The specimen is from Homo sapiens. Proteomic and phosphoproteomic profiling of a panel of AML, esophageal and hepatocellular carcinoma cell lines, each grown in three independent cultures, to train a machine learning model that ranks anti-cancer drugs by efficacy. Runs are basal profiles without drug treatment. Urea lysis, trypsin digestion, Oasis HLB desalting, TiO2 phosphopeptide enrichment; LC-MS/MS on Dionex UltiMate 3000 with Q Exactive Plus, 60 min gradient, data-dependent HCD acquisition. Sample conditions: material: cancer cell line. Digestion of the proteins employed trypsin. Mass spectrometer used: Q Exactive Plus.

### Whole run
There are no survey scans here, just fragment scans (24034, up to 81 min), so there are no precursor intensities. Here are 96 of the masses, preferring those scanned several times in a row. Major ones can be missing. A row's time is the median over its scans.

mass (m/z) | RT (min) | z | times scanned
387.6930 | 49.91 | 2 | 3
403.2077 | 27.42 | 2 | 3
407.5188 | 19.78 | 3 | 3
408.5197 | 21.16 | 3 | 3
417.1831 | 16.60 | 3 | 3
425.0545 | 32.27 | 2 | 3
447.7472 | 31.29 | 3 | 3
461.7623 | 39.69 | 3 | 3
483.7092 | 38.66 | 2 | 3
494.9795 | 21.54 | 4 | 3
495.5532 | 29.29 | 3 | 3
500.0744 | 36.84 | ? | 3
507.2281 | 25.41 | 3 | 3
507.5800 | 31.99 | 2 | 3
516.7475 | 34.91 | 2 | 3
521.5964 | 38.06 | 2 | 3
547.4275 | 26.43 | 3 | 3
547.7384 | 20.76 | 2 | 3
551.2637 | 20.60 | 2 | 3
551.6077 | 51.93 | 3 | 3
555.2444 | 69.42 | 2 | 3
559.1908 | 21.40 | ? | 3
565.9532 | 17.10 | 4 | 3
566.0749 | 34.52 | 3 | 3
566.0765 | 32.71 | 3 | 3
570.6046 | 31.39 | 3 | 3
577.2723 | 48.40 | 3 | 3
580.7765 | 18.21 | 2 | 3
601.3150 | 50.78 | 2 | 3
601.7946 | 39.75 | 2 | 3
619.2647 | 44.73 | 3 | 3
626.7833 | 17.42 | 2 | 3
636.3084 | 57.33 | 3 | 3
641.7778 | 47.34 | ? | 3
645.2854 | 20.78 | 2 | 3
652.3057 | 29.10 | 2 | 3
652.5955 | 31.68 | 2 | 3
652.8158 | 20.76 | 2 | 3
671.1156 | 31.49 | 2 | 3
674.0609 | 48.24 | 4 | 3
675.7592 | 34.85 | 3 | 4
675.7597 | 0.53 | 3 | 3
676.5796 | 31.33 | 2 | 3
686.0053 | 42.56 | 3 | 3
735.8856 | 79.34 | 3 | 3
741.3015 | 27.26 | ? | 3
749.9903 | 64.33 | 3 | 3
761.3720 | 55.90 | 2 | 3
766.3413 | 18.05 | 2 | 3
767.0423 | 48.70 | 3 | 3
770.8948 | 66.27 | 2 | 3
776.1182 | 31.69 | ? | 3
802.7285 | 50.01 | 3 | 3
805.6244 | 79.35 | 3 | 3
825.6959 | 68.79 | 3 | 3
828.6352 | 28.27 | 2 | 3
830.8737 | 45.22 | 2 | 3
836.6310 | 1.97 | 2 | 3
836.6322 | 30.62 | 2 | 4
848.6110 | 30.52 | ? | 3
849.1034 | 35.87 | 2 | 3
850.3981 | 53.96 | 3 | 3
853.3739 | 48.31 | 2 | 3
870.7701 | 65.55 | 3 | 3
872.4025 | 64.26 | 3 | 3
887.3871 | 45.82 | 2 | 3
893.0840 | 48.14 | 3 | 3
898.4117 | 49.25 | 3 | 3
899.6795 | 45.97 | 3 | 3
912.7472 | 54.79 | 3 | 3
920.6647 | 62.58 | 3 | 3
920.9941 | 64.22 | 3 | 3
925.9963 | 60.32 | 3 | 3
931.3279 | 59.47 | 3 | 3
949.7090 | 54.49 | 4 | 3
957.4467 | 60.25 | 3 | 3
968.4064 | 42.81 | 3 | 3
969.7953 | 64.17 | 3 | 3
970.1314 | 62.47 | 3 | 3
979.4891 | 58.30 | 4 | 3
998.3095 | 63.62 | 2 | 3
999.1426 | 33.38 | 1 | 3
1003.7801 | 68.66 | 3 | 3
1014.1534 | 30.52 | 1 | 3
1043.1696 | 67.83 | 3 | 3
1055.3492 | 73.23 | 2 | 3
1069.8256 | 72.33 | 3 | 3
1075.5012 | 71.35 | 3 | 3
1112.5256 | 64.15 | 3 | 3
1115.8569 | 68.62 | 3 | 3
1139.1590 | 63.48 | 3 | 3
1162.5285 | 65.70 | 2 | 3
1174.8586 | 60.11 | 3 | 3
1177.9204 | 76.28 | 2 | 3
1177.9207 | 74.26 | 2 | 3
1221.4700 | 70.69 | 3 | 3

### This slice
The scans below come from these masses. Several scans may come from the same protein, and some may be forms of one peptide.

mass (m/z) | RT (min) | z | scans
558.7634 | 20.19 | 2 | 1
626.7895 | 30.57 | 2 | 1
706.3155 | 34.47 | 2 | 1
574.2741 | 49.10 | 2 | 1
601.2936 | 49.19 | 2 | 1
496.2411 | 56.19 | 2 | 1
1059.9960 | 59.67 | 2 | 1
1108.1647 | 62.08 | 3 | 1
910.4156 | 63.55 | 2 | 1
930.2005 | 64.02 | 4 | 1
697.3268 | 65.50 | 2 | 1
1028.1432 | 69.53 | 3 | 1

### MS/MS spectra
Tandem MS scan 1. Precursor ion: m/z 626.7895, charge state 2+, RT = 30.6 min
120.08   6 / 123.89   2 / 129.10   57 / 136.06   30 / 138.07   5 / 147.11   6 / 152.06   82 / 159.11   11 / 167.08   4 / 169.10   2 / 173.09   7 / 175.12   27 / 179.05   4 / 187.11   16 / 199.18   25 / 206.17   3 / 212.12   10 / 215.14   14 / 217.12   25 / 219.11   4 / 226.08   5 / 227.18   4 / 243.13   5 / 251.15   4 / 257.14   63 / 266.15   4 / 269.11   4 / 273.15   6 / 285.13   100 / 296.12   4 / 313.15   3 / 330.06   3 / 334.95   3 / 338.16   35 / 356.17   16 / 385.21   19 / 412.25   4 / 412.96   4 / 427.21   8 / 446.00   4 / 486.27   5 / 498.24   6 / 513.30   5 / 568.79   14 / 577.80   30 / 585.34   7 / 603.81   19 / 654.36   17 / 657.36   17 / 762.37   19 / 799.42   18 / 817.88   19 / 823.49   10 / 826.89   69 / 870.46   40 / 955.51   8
Ions assigned:
  217.12 y(2)
  285.13 b(2)
  356.17 b(3)
  427.21 b(4)
  498.24 b(5)
  385.21 y(4)-98
  657.36 y(7)-98
  870.46 y(10)-98
  338.16 b(3)-18
  257.14 a(2)
  577.80 precursor-98^2
  219.11 FA internal
  273.15 SGK internal
  120.08 imm. F
Peptide call: HFAAASGKVS(+79.97)PT
How sure: 70%

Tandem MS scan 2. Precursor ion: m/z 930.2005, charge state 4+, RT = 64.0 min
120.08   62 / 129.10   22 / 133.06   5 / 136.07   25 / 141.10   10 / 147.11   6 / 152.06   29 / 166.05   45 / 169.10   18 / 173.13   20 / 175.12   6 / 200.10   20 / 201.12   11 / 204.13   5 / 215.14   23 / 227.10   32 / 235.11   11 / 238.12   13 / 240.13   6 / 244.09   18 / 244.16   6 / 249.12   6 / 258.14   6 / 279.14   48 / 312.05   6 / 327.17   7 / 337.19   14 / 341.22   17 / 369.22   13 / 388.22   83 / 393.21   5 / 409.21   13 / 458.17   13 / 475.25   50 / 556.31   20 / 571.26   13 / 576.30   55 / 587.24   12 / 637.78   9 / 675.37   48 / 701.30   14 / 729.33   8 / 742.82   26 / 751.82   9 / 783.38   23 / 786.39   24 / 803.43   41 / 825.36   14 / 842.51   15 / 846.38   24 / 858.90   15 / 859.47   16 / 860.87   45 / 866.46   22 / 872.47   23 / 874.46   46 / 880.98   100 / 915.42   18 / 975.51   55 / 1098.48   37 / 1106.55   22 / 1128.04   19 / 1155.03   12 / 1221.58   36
Ions assigned:
  147.11 y(1)
  204.13 y(2)
  388.22 y(4)
  475.25 y(5)
  576.30 y(6)
  675.37 y(7)
  803.43 y(8)
  874.46 y(9)
  975.51 y(10)
  1106.55 y(11)
  1221.58 y(12)
  169.10 b(2)
  858.90 b(16)^2
  915.42 b(17)^2
  129.10 y(1)-18
  786.39 y(8)-17
  393.21 y(8)-18^2
  238.12 b(3)-98
  337.19 b(4)-98
  701.30 b(7)-18
  141.10 a(2)
  173.13 LS-28 internal
  200.10 AQ internal
  201.12 LS internal
  227.10 PE internal
  244.09 QD internal
Peptide call: APS(+79.97)VANVGSHC(+57.02)DLSLKIPEISIQDMTAQVTSPSGK
How sure: 40%
Other contenders: APSVANVGS(+79.97)HC(+57.02)DLSLKIPEISIQDMTAQVTSPSGK (prob. 30%); APSVANVGSHC(+57.02)DLS(+79.97)LKIPEISIQDMTAQVTSPSGK (prob. 15%)

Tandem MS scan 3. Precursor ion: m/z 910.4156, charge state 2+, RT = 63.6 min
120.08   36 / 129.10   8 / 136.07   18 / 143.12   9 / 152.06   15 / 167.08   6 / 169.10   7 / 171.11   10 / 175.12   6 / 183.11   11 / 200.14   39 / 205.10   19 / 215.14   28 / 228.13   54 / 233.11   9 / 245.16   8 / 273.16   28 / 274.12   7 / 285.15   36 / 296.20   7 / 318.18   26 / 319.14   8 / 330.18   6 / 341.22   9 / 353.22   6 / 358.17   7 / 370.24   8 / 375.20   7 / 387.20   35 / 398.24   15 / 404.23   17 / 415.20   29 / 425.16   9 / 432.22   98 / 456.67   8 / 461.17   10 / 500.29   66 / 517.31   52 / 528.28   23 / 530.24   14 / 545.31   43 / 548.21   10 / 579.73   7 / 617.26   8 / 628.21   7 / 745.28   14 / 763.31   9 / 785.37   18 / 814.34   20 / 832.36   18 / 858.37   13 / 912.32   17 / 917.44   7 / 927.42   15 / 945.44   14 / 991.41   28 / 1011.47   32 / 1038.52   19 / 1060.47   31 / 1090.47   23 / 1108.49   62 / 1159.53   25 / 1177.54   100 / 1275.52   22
Ions assigned:
  233.11 y(2)
  785.37 y(7)
  1011.47 y(9)
  1275.52 y(11)
  205.10 b(2)
  318.18 b(3)
  432.22 b(4)
  545.31 b(5)
  1177.54 y(11)-98
  415.20 b(4)-17
  528.28 b(5)-17
  404.23 a(4)
  517.31 a(5)
  285.15 GIN internal
  341.22 INI internal
  120.08 imm. F
Peptide call: FGINIPS(+79.97)PEHSNTIDV
How sure: 90%

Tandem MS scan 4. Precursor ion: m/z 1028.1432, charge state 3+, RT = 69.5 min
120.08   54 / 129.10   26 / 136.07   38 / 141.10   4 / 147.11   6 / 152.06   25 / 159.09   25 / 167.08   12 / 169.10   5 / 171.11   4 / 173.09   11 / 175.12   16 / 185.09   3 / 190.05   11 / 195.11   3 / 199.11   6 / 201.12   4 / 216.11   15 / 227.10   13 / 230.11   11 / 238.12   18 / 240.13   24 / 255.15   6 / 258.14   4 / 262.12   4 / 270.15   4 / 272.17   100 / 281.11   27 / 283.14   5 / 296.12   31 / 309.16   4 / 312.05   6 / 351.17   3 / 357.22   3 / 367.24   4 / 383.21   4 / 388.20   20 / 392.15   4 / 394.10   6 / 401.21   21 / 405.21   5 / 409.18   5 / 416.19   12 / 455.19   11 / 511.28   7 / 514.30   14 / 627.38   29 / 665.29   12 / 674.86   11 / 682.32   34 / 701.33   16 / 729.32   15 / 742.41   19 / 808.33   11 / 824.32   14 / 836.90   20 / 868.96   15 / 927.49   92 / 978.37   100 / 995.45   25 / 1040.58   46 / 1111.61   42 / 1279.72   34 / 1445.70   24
Ions assigned:
  175.12 y(1)
  272.17 y(2)
  401.21 y(3)
  514.30 y(4)
  627.38 y(5)
  742.41 y(6)
  927.49 y(8)
  1040.58 y(9)
  1111.61 y(10)
  836.90 y(15)^2
  173.09 b(2)
  230.11 b(3)
  416.19 b(4)
  729.32 b(7)
  255.15 y(2)-17
  383.21 y(3)-18
  674.86 y(13)-98^2
  388.20 a(4)
  701.33 a(7)
  141.10 PA-28 internal
  167.08 PS-18 internal
  169.10 PA internal
  171.11 LG internal
  185.09 PS internal
  199.11 EP-28 internal
  227.10 EP internal
  240.13 PAA internal
  283.14 PGQ internal
  394.10 PES(+79.97) internal
  455.19 PGQGD internal
  159.09 imm. W
Peptide call: TAGWPSEPGQGDLNPES(+79.97)PAALGQDLLEPR
How sure: 99%

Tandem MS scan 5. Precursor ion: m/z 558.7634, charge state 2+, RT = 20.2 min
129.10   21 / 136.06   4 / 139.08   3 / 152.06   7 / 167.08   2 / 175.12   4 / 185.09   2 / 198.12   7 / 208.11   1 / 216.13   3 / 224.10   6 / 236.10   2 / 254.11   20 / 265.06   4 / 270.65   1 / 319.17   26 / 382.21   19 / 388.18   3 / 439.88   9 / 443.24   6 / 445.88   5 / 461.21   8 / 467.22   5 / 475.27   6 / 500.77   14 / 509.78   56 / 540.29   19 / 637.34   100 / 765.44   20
Ions assigned:
  175.12 y(1)
  443.24 y(4)
  540.29 y(5)
  270.65 y(5)^2
  637.34 y(6)
  319.17 y(6)^2
  765.44 y(7)
  475.27 y(9)^2
  265.06 b(2)
  167.08 b(2)-98
  254.11 b(3)-98
  382.21 b(4)-98
  509.78 precursor-98^2
  185.09 PS internal
  198.12 SK-18 internal
  216.13 SK internal
Peptide call: S(+79.97)PSKPPGPNR
How sure: 98%

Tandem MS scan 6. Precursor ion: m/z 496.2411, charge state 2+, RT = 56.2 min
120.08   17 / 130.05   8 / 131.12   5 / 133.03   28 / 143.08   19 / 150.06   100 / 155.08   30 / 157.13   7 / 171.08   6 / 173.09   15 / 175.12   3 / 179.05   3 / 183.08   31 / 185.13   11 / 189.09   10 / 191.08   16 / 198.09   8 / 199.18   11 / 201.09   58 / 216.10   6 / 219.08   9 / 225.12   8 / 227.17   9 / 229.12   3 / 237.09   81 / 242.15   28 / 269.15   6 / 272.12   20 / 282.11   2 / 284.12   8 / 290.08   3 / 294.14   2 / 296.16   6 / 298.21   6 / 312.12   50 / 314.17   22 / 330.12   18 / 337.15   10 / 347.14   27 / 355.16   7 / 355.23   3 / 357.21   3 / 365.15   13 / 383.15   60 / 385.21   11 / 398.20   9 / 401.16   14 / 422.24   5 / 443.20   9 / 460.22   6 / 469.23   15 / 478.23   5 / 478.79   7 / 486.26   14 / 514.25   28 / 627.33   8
Ions assigned:
  150.06 y(1)
  237.09 y(2)
  365.15 y(3)
  478.23 y(4)
  201.09 b(2)
  401.16 b(4)
  514.25 b(5)
  627.33 b(6)
  219.08 y(2)-18
  347.14 y(3)-18
  460.22 y(4)-18
  183.08 b(2)-18
  312.12 b(3)-18
  383.15 b(4)-18
  173.09 a(2)
  486.26 a(5)
  157.13 AL-28 internal
  185.13 AL internal
  198.09 QS-18 internal
  199.18 LL-28 internal
  216.10 QS internal
  227.17 LL internal
  242.15 LQ internal
  272.12 AEA internal
  296.16 EAL-18 internal
  298.21 ALL internal
  314.17 EAL internal
  355.23 LLQ internal
  385.21 AEAL internal
Peptide call: EAEALLQSM
How sure: 99%

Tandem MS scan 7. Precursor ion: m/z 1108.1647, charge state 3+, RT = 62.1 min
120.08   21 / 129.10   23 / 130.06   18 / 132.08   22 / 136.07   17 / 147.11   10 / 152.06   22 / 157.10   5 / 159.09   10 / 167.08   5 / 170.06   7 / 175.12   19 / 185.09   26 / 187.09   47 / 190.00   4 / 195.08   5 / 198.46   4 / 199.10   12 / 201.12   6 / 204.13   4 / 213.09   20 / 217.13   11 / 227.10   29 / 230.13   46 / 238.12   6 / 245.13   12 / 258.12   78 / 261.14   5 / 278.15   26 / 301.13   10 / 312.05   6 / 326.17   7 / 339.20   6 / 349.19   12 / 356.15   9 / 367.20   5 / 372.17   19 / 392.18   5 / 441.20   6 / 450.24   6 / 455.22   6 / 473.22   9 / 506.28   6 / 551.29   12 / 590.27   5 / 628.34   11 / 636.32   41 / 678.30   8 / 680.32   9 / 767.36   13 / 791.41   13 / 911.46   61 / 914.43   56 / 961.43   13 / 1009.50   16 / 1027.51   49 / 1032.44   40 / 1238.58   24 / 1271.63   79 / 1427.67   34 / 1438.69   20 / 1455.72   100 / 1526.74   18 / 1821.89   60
Ions assigned:
  147.11 y(1)
  278.15 y(2)
  349.19 y(3)
  450.24 y(4)
  551.29 y(5)
  680.32 y(6)
  767.36 y(7)
  914.43 y(8)
  1027.51 y(9)
  1271.63 y(11)
  636.32 y(11)^2
  1455.72 y(13)
  1526.74 y(14)
  1821.89 y(17)
  911.46 y(17)^2
  258.12 b(2)
  372.17 b(3)
  129.10 y(1)-18
  1009.50 y(9)-18
  1438.69 y(13)-17
  230.13 a(2)
  157.10 PS-28 internal
  167.08 PS-18 internal
  185.09 PS internal
  217.13 PF-28 internal
  227.10 PE internal
  245.13 PF internal
  301.13 WN internal
  356.15 PEE internal
  367.20 APPT internal
  120.08 imm. F
  159.09 imm. W
Peptide call: AWNPEES(+79.97)TGGPHSAPPTAPSPFLFSETTAMK
How sure: 60%
Other contenders: AWNPEEST(+79.97)GGPHSAPPTAPSPFLFSETTAMK (prob. 25%); AWNPEESTGGPHS(+79.97)APPTAPSPFLFSETTAMK (prob. 15%)

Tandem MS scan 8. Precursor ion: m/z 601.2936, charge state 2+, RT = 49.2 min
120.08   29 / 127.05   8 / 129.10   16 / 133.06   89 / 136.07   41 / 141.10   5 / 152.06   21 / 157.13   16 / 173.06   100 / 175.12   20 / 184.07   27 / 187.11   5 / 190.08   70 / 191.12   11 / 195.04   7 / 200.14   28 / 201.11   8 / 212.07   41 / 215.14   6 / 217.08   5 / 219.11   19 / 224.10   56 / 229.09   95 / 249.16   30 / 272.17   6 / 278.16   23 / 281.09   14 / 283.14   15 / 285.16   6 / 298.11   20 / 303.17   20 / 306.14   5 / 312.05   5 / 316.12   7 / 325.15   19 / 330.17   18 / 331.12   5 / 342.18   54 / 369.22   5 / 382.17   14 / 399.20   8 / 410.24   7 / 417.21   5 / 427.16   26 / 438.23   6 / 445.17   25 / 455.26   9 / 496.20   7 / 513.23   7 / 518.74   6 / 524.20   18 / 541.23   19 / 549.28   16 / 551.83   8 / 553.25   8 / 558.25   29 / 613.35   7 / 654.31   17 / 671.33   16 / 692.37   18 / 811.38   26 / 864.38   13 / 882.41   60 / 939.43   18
Ions assigned:
  133.06 y(1)
  190.08 y(2)
  303.17 y(3)
  417.21 y(4)
  229.09 b(2)
  316.12 b(3)
  445.17 b(4)
  558.25 b(5)
  671.33 b(6)
  173.06 y(2)-17
  285.16 y(3)-18
  399.20 y(4)-18
  212.07 b(2)-17
  298.11 b(3)-18
  427.16 b(4)-18
  541.23 b(5)-17
  654.31 b(6)-17
  217.08 SE internal
  330.17 SEL internal
  331.12 NSE internal
  342.18 LNN internal
  455.26 LLNN internal
Peptide call: NNSELLNNLGN
How sure: 99%

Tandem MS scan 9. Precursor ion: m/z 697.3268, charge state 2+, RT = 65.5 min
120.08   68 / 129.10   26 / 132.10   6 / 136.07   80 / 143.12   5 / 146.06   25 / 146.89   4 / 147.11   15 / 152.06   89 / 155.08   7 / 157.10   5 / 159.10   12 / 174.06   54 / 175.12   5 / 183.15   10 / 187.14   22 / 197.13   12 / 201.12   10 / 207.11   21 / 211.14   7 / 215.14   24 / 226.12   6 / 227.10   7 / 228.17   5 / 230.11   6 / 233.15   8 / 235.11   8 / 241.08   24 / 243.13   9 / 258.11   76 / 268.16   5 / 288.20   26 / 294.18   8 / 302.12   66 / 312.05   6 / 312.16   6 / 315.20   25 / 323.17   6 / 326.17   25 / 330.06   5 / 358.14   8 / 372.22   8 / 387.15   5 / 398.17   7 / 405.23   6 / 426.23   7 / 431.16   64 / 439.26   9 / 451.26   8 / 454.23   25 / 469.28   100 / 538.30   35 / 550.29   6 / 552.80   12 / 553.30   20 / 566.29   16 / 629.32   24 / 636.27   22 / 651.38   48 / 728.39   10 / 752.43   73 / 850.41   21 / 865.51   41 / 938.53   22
Ions assigned:
  147.11 y(1)
  315.20 y(3)
  372.22 y(4)
  469.28 y(5)
  636.27 y(6)
  850.41 y(8)
  174.06 b(1)
  302.12 b(2)
  431.16 b(3)
  129.10 y(1)-18
  201.12 y(2)-17
  538.30 y(6)-98
  651.38 y(7)-98
  752.43 y(8)-98
  865.51 y(9)-98
  146.06 a(1)
  155.08 PG internal
  187.14 LT-28 internal
  197.13 LT-18 internal
  215.14 LT internal
  226.12 GPA internal
  230.11 QE-28 internal
  243.13 EL internal
  258.11 QE internal
  323.17 PGPA internal
Peptide call: (+42.01)-MQELTLS(+79.97)PGPAK
How sure: 99%

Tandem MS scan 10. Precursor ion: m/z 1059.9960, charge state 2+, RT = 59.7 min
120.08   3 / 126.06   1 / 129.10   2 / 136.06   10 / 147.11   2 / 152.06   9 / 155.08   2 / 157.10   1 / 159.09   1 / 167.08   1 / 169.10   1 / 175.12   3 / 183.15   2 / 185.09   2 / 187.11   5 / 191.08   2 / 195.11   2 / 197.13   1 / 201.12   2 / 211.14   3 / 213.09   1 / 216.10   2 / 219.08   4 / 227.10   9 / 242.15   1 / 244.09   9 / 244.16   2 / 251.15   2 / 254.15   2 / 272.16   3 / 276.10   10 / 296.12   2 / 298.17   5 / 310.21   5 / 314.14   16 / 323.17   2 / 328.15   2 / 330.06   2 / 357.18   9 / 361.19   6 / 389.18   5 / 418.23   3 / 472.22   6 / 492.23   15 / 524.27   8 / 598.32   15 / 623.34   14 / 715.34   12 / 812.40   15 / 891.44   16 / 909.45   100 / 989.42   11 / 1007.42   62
Ions assigned:
  147.11 y(1)
  418.23 y(4)
  1007.42 y(9)
  219.08 b(2)
  276.10 b(3)
  389.18 b(4)
  129.10 y(1)-18
  715.34 y(7)-98
  812.40 y(8)-98
  909.45 y(9)-98
  989.42 y(9)-18
  472.22 b(5)-18
  191.08 a(2)
  361.19 a(4)
  157.10 SP-28 internal
  167.08 SP-18 internal
  183.15 PI-28 internal
  185.09 SP internal
  195.11 PP internal
  197.13 VP internal
  211.14 PI internal
  227.10 PE internal
  254.15 GLT-18 internal
  272.16 GLT internal
  296.12 PES-18 internal
  310.21 PIV internal
  314.14 PES internal
  328.15 TPE internal
  524.27 PESPI internal
  623.34 PESPIV internal
Peptide call: SMGLTPESPIVPPPMS(+79.97)PSSK
How sure: 85%

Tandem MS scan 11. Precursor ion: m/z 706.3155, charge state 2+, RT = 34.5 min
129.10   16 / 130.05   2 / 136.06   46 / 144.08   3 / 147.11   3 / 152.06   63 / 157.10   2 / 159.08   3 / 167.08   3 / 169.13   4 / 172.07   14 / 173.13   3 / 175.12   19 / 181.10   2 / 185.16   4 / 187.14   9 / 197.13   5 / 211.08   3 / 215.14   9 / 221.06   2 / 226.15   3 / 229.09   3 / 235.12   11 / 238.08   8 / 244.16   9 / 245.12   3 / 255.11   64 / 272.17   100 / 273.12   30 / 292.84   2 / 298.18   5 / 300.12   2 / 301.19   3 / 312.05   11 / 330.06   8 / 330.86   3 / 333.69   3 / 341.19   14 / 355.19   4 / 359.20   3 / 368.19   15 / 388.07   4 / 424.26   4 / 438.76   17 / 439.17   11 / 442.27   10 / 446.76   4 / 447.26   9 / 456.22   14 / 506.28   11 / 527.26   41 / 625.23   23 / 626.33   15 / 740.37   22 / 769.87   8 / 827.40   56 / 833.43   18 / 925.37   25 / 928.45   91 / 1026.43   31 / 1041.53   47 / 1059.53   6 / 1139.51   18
Ions assigned:
  175.12 y(1)
  272.17 y(2)
  439.17 y(3)
  625.23 y(5)
  925.37 y(8)
  1026.43 y(9)
  1139.51 y(10)
  172.07 b(2)
  273.12 b(3)
  341.19 y(3)-98
  456.22 y(4)-98
  527.26 y(5)-98
  626.33 y(6)-98
  740.37 y(7)-98
  827.40 y(8)-98
  928.45 y(9)-98
  1041.53 y(10)-98
  255.11 b(3)-18
  368.19 b(4)-18
  144.08 a(2)
  245.12 a(3)
  159.08 GT internal
  187.14 TL-28 internal
  197.13 TL-18 internal
  215.14 TL internal
Peptide call: NGTLTSNVADS(+79.97)PR
How sure: 99%

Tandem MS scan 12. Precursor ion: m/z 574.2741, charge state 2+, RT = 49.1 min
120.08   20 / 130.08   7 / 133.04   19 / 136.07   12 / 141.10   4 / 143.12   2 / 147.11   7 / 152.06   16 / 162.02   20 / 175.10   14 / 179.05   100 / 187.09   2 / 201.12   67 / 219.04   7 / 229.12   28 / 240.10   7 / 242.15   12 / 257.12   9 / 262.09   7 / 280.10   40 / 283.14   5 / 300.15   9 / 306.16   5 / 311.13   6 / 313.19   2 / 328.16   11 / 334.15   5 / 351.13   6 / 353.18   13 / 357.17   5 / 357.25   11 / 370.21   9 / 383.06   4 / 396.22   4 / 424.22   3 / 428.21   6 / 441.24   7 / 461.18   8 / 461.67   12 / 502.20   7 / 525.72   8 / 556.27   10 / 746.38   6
Ions assigned:
  179.05 y(1)
  280.10 y(2)
  351.13 y(3)
  229.12 b(2)
  300.15 b(3)
  428.21 b(4)
  556.27 b(5)
  262.09 y(2)-18
  461.18 y(4)-18
  201.12 a(2)
  242.15 QL internal
  257.12 QQ internal
  313.19 IAQ internal
  328.16 AQQ internal
  370.21 QQL internal
  441.24 IAQQ internal
  133.04 imm. C(cam)
Peptide call: DIAQQLQATC(+57.02)
How sure: 99%

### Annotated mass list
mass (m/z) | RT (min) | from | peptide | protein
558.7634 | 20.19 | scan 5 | S(+79.97)PSKPPGPNR | RREB1
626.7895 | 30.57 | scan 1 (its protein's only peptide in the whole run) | HFAAASGKVS(+79.97)PT (uncertain) | TNFAIP3, if the peptide is right (rests on one peptide)
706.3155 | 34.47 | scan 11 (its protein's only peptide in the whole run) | NGTLTSNVADS(+79.97)PR | TRAM1 (rests on one peptide)
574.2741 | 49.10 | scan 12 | DIAQQLQATC(+57.02) | PLIN3
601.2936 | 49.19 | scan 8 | NNSELLNNLGN | MARS1
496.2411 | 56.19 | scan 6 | EAEALLQSM | DYNC1I2 (or a close relative)
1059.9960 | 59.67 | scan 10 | SMGLTPESPIVPPPMS(+79.97)PSSK | DYNC1I2
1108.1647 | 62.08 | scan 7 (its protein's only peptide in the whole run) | AWNPEES(+79.97)TGGPHSAPPTAPSPFLFSETTAMK (site uncertain) | TNFAIP3 (rests on one peptide)
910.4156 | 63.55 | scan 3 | FGINIPS(+79.97)PEHSNTIDV | MSL2
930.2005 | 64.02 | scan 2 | APS(+79.97)VANVGSHC(+57.02)DLSLKIPEISIQDMTAQVTSPSGK (site uncertain) | FLNA
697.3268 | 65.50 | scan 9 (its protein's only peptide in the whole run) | (+42.01)-MQELTLS(+79.97)PGPAK | NAA80 (rests on one peptide)
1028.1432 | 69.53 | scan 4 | TAGWPSEPGQGDLNPES(+79.97)PAALGQDLLEPR | RREB1

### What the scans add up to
- Scans 4 and 5: 2 peptides of Ras-responsive element-binding protein 1 (RREB1, Q92766). These scans cover residues 42-51 and 1637-1665 of its 1687 residues.
- Scans 6 and 10: 2 peptides of Isoform 2B of Cytoplasmic dynein 1 intermediate chain 2 (DYNC1I2, Q13409-2). These scans cover residues 59-85 of its 632 residues. 1 of the peptides could also come from a close relative.